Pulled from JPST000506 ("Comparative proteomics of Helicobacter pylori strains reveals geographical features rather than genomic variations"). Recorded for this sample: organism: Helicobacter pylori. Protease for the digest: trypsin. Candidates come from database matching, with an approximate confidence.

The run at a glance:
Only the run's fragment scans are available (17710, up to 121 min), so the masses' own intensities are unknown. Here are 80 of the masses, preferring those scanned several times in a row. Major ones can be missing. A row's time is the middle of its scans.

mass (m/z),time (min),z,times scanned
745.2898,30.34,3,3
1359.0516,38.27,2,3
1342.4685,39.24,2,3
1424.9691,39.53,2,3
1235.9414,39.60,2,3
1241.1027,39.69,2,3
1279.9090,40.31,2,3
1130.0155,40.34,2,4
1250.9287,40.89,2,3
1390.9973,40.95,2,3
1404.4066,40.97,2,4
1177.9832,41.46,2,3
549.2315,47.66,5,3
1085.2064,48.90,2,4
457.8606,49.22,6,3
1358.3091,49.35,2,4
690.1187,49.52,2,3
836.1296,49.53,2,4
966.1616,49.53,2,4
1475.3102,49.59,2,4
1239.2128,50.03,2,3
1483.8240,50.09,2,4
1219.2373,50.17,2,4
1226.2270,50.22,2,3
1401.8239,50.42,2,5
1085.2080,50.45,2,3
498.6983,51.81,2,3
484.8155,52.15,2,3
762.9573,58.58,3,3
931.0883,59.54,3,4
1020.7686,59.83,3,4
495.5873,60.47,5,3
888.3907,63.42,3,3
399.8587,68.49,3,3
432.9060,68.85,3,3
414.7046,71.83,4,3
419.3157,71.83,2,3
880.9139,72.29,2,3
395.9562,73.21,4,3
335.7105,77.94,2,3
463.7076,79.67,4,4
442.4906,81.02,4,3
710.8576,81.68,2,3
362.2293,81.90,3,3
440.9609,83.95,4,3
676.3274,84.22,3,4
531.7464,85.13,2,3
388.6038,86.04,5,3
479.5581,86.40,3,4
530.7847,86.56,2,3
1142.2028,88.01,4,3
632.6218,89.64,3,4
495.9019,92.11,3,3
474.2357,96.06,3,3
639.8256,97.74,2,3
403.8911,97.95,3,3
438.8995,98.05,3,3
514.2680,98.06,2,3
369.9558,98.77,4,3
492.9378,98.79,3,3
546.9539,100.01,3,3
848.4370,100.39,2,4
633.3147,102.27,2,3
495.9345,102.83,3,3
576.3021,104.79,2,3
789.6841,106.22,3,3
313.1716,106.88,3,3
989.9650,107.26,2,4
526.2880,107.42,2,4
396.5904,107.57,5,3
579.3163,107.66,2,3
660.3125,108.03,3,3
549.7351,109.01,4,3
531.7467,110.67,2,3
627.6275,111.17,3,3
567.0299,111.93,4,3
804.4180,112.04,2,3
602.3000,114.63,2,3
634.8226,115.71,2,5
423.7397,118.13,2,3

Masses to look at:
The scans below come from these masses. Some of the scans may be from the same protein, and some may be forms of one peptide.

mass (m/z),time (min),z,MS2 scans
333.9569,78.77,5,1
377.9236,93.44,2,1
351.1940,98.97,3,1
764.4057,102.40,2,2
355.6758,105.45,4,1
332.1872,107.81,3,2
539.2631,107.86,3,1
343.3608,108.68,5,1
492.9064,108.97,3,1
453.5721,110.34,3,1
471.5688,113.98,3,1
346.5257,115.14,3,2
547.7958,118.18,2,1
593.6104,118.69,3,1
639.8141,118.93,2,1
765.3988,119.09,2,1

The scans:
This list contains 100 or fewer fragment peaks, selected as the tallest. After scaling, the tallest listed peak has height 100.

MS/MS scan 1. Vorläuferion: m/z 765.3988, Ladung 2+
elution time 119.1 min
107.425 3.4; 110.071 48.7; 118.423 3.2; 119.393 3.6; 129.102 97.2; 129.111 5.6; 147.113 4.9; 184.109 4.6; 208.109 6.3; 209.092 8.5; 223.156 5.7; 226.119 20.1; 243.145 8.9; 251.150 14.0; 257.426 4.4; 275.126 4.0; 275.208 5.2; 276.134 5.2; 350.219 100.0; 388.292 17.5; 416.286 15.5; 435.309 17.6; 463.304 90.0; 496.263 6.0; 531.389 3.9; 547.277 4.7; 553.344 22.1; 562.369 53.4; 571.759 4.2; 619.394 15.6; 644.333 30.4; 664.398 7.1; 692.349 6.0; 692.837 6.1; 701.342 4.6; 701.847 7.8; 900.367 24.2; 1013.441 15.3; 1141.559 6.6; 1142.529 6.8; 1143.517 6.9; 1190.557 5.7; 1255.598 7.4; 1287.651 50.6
Interpretation: KNPGGYC[+57.0215]HIDLKK, probable, 90%
Source protein: a variant or close relative of Peptide methionine sulfoxide reductase MsrA/MsrB (msrAB, Q9ZMK8)
Assignments: 129.102 y(1)-H2O+, 1287.651 y(11)+, 110.071 immonium H, 644.333 y(11)++, 226.119 b(2)-NH3+, 388.292 y(3)+, 243.145 b(2)+, 701.847 y(12)++ isotope, 1255.598 b(11)+, 692.837 y(12)-NH3++, 692.349 b(12)++, 275.208 y(2)+, 147.113 y(1)+, 701.342 y(12)++, 571.759 b(10)++

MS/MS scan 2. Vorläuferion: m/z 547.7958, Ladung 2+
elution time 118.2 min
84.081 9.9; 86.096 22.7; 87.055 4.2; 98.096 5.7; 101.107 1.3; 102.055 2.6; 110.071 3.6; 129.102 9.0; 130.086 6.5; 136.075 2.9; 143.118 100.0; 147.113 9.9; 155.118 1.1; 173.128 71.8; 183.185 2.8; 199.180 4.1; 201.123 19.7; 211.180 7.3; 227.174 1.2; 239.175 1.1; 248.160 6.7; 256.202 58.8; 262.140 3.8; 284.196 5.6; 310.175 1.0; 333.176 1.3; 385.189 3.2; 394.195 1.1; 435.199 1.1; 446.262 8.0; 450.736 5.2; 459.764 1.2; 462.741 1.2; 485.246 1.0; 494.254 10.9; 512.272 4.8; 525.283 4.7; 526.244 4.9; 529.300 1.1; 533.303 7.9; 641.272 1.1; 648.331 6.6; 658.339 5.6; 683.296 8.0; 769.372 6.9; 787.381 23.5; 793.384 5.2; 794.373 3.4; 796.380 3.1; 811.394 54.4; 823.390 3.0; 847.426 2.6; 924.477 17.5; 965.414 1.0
Interpretation: [+57.0215]-LIYDRETK, probable, 85% or anything else, outside chance, 15%
Source protein: RNA-binding protein (HG562_02800, A0A083YF93)
Assignments: 143.118 a(1)+, 256.202 a(2)+, 811.394 y(6)+, 86.096 immonium L/I, 924.477 y(7)+, 147.113 y(1)+, 84.081 immonium K-NH3, 129.102 y(1)-H2O+, 533.303 y(4)+, 248.160 y(2)+, 648.331 y(5)+, 130.086 y(1)-NH3+, 284.196 b(2)+, 793.384 y(6)-H2O+, 794.373 y(6)-NH3+, 136.075 immonium Y, 847.426 b(6)+, 102.055 immonium E, 101.107 immonium K, 462.741 y(7)++, 435.199 YDR internal

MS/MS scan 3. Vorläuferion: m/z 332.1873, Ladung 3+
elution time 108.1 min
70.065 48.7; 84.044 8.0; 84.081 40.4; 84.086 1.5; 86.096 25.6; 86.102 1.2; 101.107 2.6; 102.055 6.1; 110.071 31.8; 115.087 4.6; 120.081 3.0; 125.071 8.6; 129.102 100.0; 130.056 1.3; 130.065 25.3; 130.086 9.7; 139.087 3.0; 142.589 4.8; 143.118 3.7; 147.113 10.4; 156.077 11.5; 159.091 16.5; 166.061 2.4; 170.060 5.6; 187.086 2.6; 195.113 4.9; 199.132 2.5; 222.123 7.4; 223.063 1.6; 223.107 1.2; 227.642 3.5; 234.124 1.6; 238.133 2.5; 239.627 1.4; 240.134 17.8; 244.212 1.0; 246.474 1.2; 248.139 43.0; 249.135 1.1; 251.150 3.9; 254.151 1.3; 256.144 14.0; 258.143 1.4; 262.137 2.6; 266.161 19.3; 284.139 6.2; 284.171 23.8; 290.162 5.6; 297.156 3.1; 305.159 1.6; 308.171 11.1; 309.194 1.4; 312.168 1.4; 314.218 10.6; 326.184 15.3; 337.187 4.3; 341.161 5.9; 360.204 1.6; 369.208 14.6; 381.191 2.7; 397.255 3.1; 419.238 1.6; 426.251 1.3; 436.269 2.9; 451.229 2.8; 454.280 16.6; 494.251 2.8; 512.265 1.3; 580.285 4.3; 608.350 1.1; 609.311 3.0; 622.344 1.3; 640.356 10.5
Interpretation: EKPWGIHK, secure, 99%
Source protein: Outer membrane beta-barrel protein HofC (BB406_07770, A0AAE5NYV2)
Assignments: 129.102 y(1)-H2O+, 70.065 immonium P, 84.081 immonium K-NH3, 110.071 immonium H, 86.096 immonium L/I, 284.171 y(2)+, 266.161 y(2)-H2O+, 240.134 b(2)-H2O+, 454.280 y(4)+, 159.091 immonium W, 326.184 precursor-H2O+++, 369.208 y(6)++, 256.144 PW-CO internal, 308.171 GIH internal, 640.356 y(5)+, 147.113 y(1)+, 130.086 y(1)-NH3+, 84.044 immonium E-H2O, 284.139 PW internal, 102.055 a(1)+, 341.161 PWG internal, 142.589 y(2)++, 580.285 b(5)-H2O+, 337.187 b(3)-H2O+, 251.150 IH internal, 227.642 y(4)++, 397.255 y(3)+, 436.269 y(4)-H2O+, 494.251 WGIH internal, 262.137 b(4)-H2O++, 101.107 immonium K, 199.132 y(3)++, 258.143 b(2)+, 312.168 y(5)-NH3++, 246.474 y(6)+++

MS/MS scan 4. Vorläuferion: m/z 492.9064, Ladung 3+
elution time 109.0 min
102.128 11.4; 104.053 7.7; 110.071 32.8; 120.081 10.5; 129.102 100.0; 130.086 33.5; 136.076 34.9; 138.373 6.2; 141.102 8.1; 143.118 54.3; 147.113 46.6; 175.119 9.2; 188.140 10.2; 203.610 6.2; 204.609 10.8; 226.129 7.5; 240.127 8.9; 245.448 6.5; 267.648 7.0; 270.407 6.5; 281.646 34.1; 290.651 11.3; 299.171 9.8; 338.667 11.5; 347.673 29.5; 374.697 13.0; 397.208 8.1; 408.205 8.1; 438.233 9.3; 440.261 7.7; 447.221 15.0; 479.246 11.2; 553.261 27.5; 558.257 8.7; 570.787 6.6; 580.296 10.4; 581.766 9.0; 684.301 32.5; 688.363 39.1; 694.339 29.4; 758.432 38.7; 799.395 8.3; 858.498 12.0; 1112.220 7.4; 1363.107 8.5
Interpretation: [+57.0215]-RHGATNVMDYQK, uncertain, 55% or RH[+57.0215]GATNVMDYQK, outside chance, 20% or anything else, outside chance, 25%
Source protein: a variant or close relative of Glutamate--tRNA ligase (gltX, A0AAE7TSF7), if the peptide is right
Assignments (best match): 129.102 y(1)-H2O+, 147.113 y(1)+, 136.076 immonium Y, 281.646 b(5)-H2O++, 130.086 y(1)-NH3+, 110.071 immonium H, 684.301 y(5)+, 347.673 b(6)++, 694.339 b(6)+, 553.261 y(4)+, 338.667 b(6)-H2O++, 290.651 b(5)++, 479.246 b(4)+, 204.609 b(3)++, 580.296 b(5)+, 438.233 y(3)+, 240.127 b(4)++, 408.205 b(3)+, 397.208 b(7)++, 104.053 immonium M

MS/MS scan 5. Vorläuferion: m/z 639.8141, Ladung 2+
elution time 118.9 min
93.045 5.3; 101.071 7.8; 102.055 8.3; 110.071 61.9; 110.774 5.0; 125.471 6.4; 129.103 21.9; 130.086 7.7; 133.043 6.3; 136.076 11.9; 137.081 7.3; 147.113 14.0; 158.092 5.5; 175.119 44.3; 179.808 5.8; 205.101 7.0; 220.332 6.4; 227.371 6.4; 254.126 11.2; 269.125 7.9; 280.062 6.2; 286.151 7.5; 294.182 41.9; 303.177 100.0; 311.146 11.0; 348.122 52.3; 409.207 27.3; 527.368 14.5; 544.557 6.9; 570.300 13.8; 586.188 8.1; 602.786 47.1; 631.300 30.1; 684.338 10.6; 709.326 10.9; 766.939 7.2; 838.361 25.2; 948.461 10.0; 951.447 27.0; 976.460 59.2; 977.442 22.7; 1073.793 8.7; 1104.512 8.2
Interpretation: [+57.0215]-NRIENYEQR, uncertain, 60% or anything else, uncertain, 40%
Source protein: Aconitate hydratase B (acnB, P56418), if the peptide is right
Assignments: 303.177 y(2)+, 976.460 b(7)+, 175.119 y(1)+, 631.300 precursor-NH3++, 951.447 y(7)+, 838.361 y(6)+, 570.300 b(4)+, 136.076 immonium Y, 311.146 b(2)-NH3+, 709.326 y(5)+, 684.338 b(5)+, 102.055 immonium E, 1104.512 b(8)+, 101.071 immonium Q, 286.151 y(2)-NH3+, 158.092 y(1)-NH3+

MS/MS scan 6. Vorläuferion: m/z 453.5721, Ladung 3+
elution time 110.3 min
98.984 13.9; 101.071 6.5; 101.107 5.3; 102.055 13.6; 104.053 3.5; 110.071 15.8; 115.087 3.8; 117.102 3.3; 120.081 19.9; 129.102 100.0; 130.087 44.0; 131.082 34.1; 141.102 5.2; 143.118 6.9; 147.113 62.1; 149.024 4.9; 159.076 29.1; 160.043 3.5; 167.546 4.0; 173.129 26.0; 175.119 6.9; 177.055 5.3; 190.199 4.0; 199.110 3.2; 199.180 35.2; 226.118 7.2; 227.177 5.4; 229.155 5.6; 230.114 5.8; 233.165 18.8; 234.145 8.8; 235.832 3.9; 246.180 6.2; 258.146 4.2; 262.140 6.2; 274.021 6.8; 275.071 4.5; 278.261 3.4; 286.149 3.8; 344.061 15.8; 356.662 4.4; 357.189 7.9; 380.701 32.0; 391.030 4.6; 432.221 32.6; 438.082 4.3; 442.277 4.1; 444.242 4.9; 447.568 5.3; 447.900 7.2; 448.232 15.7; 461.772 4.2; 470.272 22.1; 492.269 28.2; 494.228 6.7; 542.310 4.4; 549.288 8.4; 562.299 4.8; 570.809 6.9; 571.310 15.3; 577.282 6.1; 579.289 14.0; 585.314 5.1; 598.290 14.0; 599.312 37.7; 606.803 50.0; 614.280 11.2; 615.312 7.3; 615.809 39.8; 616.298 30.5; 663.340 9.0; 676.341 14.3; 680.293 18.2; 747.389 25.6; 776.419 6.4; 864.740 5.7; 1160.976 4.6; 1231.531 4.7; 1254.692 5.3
Interpretation: REALELRDNDK, secure, 99%
Source protein: Enolase (eno, P48285)
Assignments: 129.102 y(1)-H2O+, 147.113 y(1)+, 606.803 b(10)++, 130.087 y(1)-NH3+, 599.312 b(5)+, 380.701 y(6)++, 492.269 b(8)++, 470.272 b(4)+, 598.290 b(10)-NH3++, 102.055 immonium E, 549.288 b(9)++, 357.189 b(3)+, 447.900 precursor-NH3+++, 262.140 y(2)+, 101.107 immonium K, 447.568 precursor-H2O+++, 442.277 a(4)+, 286.149 b(2)+

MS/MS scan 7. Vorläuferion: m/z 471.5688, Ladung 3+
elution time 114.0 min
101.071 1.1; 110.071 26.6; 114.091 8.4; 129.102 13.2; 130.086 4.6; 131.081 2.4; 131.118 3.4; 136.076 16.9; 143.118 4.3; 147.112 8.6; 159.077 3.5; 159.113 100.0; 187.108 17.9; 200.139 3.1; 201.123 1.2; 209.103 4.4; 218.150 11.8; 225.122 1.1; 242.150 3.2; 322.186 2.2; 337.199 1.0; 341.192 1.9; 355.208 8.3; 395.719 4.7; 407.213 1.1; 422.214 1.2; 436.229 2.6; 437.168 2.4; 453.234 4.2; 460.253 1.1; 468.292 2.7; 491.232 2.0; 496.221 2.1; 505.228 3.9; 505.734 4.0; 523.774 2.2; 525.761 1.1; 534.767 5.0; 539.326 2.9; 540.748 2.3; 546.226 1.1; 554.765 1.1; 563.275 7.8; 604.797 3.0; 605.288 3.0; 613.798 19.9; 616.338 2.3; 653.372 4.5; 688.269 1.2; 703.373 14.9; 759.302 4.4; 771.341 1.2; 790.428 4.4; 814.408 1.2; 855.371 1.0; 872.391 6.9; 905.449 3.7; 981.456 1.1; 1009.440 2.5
Interpretation: SVTGYDHNALHAK, secure, 99%
Source protein: a variant or close relative of prephenate dehydrogenase (A0A6F8E872)
Assignments: 159.113 a(2)+, 110.071 immonium H, 613.798 y(11)++, 187.108 b(2)+, 136.076 immonium Y, 129.102 y(1)-H2O+, 218.150 y(2)+, 147.112 y(1)+, 355.208 y(3)+, 563.275 y(10)++, 534.767 y(9)++, 395.719 y(7)++, 130.086 y(1)-NH3+, 653.372 y(6)+, 209.103 HA internal, 790.428 y(7)+, 453.234 y(8)++, 905.449 y(8)+, 159.077 TG internal, 200.139 y(2)-H2O+, 604.797 y(11)-H2O++, 605.288 y(11)-NH3++, 539.326 y(5)+, 468.292 y(4)+, 436.229 HNAL internal, 437.168 TGYD internal, 131.081 TG-CO internal, 322.186 ALH internal, 201.123 y(2)-NH3+, 554.765 y(10)-NH3++, 525.761 y(9)-H2O++, 337.199 y(3)-H2O+

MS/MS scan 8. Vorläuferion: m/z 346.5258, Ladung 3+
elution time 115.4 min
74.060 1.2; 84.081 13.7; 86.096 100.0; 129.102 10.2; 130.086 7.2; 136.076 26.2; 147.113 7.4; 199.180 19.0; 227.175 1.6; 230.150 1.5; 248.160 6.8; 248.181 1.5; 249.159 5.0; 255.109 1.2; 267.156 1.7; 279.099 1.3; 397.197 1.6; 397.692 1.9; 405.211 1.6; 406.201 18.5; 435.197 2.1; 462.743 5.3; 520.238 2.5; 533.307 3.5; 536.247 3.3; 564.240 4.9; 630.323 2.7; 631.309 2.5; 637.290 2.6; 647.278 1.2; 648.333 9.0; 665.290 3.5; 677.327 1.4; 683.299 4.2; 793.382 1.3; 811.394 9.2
Relative to scan 2, the neutral mass is about 57.02 Da lighter. Shared peaks include scan 2's y(1)+, y(2)+, y(4)+, y(5)+, y(6)+ and y(7)++. Shifted by that mass: that scan's b(2)+ to 227.175.
Interpretation: LIYDRETK, secure, 99%
Source protein: RNA-binding protein (HG562_02800, A0A083YF93)
Assignments: 86.096 immonium L/I, 136.076 immonium Y, 199.180 a(2)+, 406.201 y(6)++, 84.081 immonium K-NH3, 129.102 y(1)-H2O+, 811.394 y(6)+, 648.333 y(5)+, 147.113 y(1)+, 130.086 y(1)-NH3+, 248.160 y(2)+, 462.743 y(7)++, 564.240 YDRE internal, 533.307 y(4)+, 630.323 y(5)-H2O+, 631.309 y(5)-NH3+, 435.197 YDR internal, 397.692 y(6)-NH3++, 267.156 y(4)++, 227.175 b(2)+, 397.197 y(6)-H2O++, 230.150 y(2)-H2O+, 793.382 y(6)-H2O+, 279.099 YD internal, 74.060 y(1)++

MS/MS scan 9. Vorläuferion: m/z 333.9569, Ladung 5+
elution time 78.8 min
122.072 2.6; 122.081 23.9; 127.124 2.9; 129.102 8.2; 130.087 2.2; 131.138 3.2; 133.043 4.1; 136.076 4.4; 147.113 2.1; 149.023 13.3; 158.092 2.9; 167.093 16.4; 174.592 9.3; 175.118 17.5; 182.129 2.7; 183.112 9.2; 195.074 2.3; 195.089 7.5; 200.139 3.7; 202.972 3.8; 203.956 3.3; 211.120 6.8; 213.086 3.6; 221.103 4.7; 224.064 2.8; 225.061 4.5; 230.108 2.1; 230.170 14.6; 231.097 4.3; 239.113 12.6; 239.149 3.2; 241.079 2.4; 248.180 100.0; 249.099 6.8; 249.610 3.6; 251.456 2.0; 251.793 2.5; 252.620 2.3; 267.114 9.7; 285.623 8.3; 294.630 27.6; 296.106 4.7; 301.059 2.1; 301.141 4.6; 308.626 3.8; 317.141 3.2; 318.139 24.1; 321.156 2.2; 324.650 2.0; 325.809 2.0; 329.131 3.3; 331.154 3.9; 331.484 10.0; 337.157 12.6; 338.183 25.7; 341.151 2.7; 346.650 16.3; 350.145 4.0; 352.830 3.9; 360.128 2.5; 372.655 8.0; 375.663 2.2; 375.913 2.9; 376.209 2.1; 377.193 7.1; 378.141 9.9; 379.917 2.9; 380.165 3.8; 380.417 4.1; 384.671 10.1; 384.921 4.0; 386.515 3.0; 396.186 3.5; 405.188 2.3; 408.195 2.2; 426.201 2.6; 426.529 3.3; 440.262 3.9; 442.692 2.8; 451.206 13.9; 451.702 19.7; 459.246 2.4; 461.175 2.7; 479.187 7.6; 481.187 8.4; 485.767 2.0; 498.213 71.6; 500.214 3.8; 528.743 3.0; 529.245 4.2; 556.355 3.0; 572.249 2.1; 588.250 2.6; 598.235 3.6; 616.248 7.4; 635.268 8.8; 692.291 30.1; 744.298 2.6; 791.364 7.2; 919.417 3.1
Interpretation: IEEHTHQVGHC[+57.0215]YR, secure, 99%
Source protein: Valine--tRNA ligase (valS, A0A7K1P145)
Assignments: 498.213 y(3)+, 692.291 y(5)+, 338.183 y(2)+, 318.139 y(4)++, 451.702 y(7)-NH3++, 175.118 y(1)+, 346.650 y(5)++, 635.268 y(4)+, 481.187 y(3)-NH3+, 791.364 y(6)+, 136.076 immonium Y, 133.043 immonium C(cam), 352.830 y(8)+++, 249.610 y(3)++, 396.186 y(6)++, 919.417 y(7)+, 528.743 y(8)++, 386.515 y(9)+++, 158.092 y(1)-NH3+, 321.156 y(2)-NH3+

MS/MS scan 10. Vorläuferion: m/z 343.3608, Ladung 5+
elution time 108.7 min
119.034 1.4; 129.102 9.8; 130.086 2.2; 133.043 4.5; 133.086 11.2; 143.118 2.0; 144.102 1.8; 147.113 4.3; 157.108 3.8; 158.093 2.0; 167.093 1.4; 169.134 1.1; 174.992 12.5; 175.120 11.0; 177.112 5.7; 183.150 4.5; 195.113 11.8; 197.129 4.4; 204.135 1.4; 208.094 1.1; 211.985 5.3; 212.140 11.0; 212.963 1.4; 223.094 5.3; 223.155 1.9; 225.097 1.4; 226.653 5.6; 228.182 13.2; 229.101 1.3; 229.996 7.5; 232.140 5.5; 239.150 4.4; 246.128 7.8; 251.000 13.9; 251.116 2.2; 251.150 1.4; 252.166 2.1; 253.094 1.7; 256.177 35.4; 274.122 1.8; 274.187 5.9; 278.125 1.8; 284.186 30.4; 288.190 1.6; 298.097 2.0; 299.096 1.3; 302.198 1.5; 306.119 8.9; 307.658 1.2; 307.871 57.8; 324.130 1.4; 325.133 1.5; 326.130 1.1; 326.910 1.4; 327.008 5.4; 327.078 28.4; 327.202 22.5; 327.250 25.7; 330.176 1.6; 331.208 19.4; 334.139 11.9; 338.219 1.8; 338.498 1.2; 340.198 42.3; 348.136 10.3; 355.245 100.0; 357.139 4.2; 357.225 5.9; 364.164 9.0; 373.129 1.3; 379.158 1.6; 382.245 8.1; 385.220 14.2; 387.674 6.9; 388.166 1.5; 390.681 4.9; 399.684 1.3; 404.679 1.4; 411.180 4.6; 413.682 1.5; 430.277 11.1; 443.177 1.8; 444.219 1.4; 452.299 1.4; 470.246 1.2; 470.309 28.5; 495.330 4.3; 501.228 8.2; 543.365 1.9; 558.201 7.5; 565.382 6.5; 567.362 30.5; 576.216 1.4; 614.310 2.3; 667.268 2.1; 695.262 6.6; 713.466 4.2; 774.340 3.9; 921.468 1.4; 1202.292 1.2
Interpretation: EH[+57.0215]HDHIIC[+57.0215]LHC[+57.0215]GK, outside chance, 25% or [+57.0215]-EHHDHIIC[+57.0215]LHC[+57.0215]GK, outside chance, 10% or E[+57.0215]HHDHIIC[+57.0215]LHC[+57.0215]GK, outside chance, 5% or anything else, uncertain, 60%
Source protein: Ferric uptake regulation protein (fur, O25671), if the peptide is right
Assignments (best match): 348.136 b(5)-H2O++, 129.102 y(1)-H2O+, 364.164 y(3)+, 306.119 b(2)-H2O+, 501.228 y(4)+, 558.201 b(4)-H2O+, 387.674 y(6)++, 695.262 b(5)-H2O+, 133.043 immonium C(cam), 147.113 y(1)+, 357.139 b(5)++, 774.340 y(6)+, 614.310 y(5)+, 251.116 y(4)++, 130.086 y(1)-NH3+, 443.177 b(3)-H2O+, 379.158 y(6)-NH3++, 413.682 b(6)++, 204.135 y(2)+, 576.216 b(4)+, 404.679 b(6)-H2O++, 324.130 b(2)+, 444.219 y(7)++, 307.658 y(5)++

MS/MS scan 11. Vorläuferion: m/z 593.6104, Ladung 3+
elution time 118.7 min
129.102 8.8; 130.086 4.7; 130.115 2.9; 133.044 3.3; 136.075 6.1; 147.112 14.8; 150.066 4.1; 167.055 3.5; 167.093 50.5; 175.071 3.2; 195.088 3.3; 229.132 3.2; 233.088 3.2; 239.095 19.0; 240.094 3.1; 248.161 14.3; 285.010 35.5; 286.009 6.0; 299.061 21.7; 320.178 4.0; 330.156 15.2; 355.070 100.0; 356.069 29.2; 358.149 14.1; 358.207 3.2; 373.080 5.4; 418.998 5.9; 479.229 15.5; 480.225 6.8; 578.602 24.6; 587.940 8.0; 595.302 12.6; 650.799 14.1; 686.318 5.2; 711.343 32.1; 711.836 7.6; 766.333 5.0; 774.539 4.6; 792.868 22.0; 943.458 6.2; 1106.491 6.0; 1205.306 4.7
Interpretation: H[+57.0215]YTSTGVREPDAC[+57.0215]TK, outside chance, 25% or [+57.0215]-HYTSTGVREPDAC[+57.0215]TK, outside chance, 10% or anything else, favoured, 65%
Source protein: Alginate lyase (B0X64_03130, A0A2A6YM26), if the peptide is right
Assignments (best match): 167.093 a(1)+, 711.343 y(13)++, 792.868 y(14)++, 479.229 y(4)+, 330.156 a(2)+, 147.112 y(1)+, 248.161 y(2)+, 358.149 b(2)+, 650.799 b(11)++, 129.102 y(1)-H2O+, 587.940 precursor-NH3+++, 136.075 immonium Y, 686.318 b(12)++, 766.333 b(13)++, 130.086 y(1)-NH3+, 133.044 immonium C(cam)

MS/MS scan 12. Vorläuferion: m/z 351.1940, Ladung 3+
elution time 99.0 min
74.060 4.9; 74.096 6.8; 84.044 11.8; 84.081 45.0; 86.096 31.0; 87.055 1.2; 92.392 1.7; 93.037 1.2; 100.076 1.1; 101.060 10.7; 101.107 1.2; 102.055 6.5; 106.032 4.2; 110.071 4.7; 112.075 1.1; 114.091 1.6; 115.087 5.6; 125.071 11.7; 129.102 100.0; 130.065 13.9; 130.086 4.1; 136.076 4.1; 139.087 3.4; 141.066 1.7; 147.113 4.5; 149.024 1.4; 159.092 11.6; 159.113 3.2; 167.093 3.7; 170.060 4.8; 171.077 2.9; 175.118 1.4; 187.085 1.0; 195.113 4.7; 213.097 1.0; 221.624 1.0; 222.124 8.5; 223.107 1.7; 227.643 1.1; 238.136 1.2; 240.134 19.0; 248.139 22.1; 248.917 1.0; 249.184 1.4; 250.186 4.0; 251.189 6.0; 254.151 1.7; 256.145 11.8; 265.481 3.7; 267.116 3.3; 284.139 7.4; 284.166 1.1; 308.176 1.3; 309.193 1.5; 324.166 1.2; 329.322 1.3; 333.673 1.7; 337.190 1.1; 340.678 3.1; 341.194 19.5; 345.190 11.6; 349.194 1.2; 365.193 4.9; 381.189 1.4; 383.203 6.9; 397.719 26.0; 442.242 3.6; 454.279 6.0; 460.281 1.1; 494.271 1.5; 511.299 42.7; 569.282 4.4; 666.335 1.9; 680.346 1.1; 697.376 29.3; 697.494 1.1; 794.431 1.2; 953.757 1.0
Against scan 3, this peptide measures about 57.02 Da heavier. Shared peaks include that scan's y(1)+. Moved by the same mass, divided by the ion's charge: that scan's y(2)+ to 341.194, y(3)+ to 454.279, y(3)++ to 227.643, y(4)+ to 511.299, y(5)+ to 697.376.
Interpretation: EKPWGIH[+57.0215]K, favoured, 75% or anything else, outside chance, 25%
Source protein: Outer membrane beta-barrel protein HofC (BB406_07770, A0AAE5NYV2), if the peptide is right
Assignments: 129.102 y(1)-H2O+, 84.081 immonium K-NH3, 511.299 y(4)+, 86.096 immonium L/I, 697.376 y(5)+, 397.719 y(6)++, 341.194 y(2)+, 240.134 b(2)-H2O+, 84.044 immonium E-H2O, 159.092 immonium W, 345.190 precursor-H2O+++, 102.055 a(1)+, 454.279 y(3)+, 365.193 GIH[+57.0215] internal, 74.060 y(1)++, 110.071 immonium H, 147.113 y(1)+, 130.086 y(1)-NH3+, 265.481 y(6)+++, 340.678 y(5)-NH3++, 494.271 y(4)-NH3+, 349.194 y(5)++, 324.166 y(2)-NH3+, 101.107 immonium K, 794.431 y(6)+, 680.346 y(5)-NH3+, 227.643 y(3)++, 337.190 b(3)-H2O+

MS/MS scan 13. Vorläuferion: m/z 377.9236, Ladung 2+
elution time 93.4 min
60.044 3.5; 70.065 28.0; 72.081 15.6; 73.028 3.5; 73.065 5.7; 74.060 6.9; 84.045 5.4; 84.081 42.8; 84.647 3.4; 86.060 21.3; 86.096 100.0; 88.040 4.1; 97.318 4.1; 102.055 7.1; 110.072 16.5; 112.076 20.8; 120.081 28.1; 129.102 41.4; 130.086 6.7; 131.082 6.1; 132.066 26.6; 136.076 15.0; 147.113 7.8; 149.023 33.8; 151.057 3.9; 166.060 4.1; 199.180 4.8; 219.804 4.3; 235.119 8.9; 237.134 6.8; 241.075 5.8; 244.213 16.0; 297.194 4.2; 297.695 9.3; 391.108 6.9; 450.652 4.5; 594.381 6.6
Interpretation: no peptide assigned

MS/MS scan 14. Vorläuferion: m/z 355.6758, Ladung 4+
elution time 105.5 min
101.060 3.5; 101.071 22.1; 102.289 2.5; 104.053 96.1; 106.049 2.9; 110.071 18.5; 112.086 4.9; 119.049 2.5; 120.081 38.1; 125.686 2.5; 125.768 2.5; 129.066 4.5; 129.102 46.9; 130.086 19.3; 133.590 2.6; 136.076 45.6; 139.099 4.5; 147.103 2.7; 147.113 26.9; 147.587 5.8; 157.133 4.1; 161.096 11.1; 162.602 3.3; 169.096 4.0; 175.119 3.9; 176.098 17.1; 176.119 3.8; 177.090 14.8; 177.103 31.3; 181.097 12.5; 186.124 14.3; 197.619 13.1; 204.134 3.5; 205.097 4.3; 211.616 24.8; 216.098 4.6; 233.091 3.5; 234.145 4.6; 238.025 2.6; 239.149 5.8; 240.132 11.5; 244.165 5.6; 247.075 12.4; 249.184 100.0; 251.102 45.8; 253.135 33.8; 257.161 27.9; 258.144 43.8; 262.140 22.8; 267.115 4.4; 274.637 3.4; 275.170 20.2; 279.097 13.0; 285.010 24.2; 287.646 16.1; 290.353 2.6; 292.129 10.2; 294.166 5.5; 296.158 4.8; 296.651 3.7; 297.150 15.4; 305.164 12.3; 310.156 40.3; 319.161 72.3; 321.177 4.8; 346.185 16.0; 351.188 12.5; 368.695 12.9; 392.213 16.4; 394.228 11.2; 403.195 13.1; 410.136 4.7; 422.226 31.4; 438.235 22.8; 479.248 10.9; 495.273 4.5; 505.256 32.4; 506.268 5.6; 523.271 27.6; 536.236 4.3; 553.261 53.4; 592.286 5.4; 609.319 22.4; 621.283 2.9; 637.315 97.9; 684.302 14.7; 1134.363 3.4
Interpretation: RHGATNVMDYQK, secure, 99%
Source protein: a variant or close relative of Glutamate--tRNA ligase (gltX, A0AAE7TSF7)
Assignments: 637.315 b(6)+, 104.053 immonium M, 319.161 b(6)++, 553.261 y(4)+, 129.102 y(1)-H2O+, 251.102 DY-CO internal, 136.076 immonium Y, 258.144 y(2)-NH3+, 310.156 b(6)-H2O++, 253.135 b(5)-H2O++, 422.226 b(4)+, 257.161 y(2)-H2O+, 523.271 b(5)+, 147.113 y(1)+, 211.616 b(4)++, 262.140 b(5)++, 438.235 y(3)+, 609.319 a(6)+, 101.071 immonium Q, 275.170 y(2)+, 130.086 y(1)-NH3+, 110.071 immonium H, 176.098 b(3)++, 684.302 y(5)+, 279.097 DY internal, 368.695 b(7)++, 351.188 b(3)+, 247.075 MD internal, 394.228 a(4)+, 292.129 YQ internal, 147.587 b(2)++, 294.166 b(2)+, 112.086 immonium R-NH3, 410.136 MDY internal, 216.098 TN internal, 129.066 GA internal, 536.236 y(4)-NH3+

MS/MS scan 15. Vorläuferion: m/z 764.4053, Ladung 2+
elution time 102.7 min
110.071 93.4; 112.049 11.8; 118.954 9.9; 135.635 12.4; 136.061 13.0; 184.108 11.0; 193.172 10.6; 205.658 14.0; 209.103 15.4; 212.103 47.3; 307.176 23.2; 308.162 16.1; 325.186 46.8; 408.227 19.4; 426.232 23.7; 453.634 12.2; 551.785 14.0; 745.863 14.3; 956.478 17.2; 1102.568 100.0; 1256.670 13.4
Interpretation: NPLTPTNHANHAIK, uncertain, 60% or anything else, uncertain, 40%
Source protein: Flagellar hook-length control protein (BIZ48_06530, A0A1Q9JC78), if the peptide is right
Assignments: 1102.568 y(10)+, 110.071 immonium H, 212.103 b(2)+, 325.186 b(3)+, 426.232 b(4)+, 307.176 b(3)-H2O+, 408.227 b(4)-H2O+, 308.162 b(3)-NH3+, 209.103 HA internal, 551.785 y(10)++, 184.108 a(2)+

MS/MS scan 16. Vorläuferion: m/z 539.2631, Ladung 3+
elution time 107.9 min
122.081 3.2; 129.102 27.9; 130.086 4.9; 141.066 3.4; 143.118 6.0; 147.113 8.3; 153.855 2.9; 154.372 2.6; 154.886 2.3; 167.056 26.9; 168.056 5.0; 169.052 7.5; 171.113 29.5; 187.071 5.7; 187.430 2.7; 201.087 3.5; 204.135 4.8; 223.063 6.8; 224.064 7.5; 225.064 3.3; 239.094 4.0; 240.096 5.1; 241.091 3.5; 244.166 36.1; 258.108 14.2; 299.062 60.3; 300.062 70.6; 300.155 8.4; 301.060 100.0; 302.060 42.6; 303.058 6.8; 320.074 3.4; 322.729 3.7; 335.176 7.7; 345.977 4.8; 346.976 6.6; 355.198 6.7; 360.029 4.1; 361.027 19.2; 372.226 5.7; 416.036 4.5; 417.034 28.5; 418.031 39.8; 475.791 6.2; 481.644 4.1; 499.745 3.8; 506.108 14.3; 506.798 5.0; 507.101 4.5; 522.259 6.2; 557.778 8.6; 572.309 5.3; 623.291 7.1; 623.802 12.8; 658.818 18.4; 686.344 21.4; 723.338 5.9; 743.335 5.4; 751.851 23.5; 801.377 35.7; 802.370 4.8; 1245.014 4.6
Interpretation: LGEAMANKN[+0.9840]NAEQPK, probable, 90%
Source protein: Chaperone protein DnaK (dnaK, P55994)
Assignments: 244.166 y(2)+, 801.377 y(7)+, 171.113 b(2)+, 129.102 y(1)-H2O+, 751.851 y(14)++, 686.344 y(6)+, 658.818 y(12)++, 258.108 GEA internal, 557.778 y(10)++, 300.155 b(3)+, 147.113 y(1)+, 623.291 y(11)++, 355.198 y(3)-NH3+, 522.259 y(9)++, 143.118 a(2)+, 723.338 y(13)++, 372.226 y(3)+, 743.335 y(14)-NH3++, 572.309 y(5)+, 240.096 GEA-H2O internal, 130.086 y(1)-NH3+

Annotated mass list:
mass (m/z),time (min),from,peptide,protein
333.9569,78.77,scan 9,IEEHTHQVGHC[+57.0215]YR,valS
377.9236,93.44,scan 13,unknown,-
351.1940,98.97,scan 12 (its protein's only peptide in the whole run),EKPWGIH[+57.0215]K (uncertain),"Outer membrane beta-barrel protein HofC (A0AAE5NYV2), if the peptide is right (rests on one peptide)"
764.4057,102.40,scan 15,NPLTPTNHANHAIK (uncertain),"Flagellar hook-length control protein (A0A1Q9JC78), if the peptide is right"
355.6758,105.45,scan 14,RHGATNVMDYQK,a variant or close relative of gltX
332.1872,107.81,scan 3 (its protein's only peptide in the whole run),EKPWGIHK,Outer membrane beta-barrel protein HofC (A0AAE5NYV2) (rests on one peptide)
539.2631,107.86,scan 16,LGEAMANKN[+0.9840]NAEQPK,dnaK
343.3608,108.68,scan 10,EH[+57.0215]HDHIIC[+57.0215]LHC[+57.0215]GK (only a guess),"fur, if the peptide is right"
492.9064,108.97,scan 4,[+57.0215]-RHGATNVMDYQK (uncertain),"a variant or close relative of gltX, if the peptide is right"
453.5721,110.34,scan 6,REALELRDNDK,eno
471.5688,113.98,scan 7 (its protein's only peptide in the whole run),SVTGYDHNALHAK,a variant or close relative of prephenate dehydrogenase (A0A6F8E872) (rests on one peptide)
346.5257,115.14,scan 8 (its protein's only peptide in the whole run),LIYDRETK,RNA-binding protein (A0A083YF93) (rests on one peptide)
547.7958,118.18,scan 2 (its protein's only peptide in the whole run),[+57.0215]-LIYDRETK,RNA-binding protein (A0A083YF93) (rests on one peptide)
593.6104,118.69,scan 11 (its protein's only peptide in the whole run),H[+57.0215]YTSTGVREPDAC[+57.0215]TK (only a guess),"Alginate lyase (A0A2A6YM26), if the peptide is right (rests on one peptide)"
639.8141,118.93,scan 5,[+57.0215]-NRIENYEQR (uncertain),"acnB, if the peptide is right"
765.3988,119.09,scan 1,KNPGGYC[+57.0215]HIDLKK,a variant or close relative of msrAB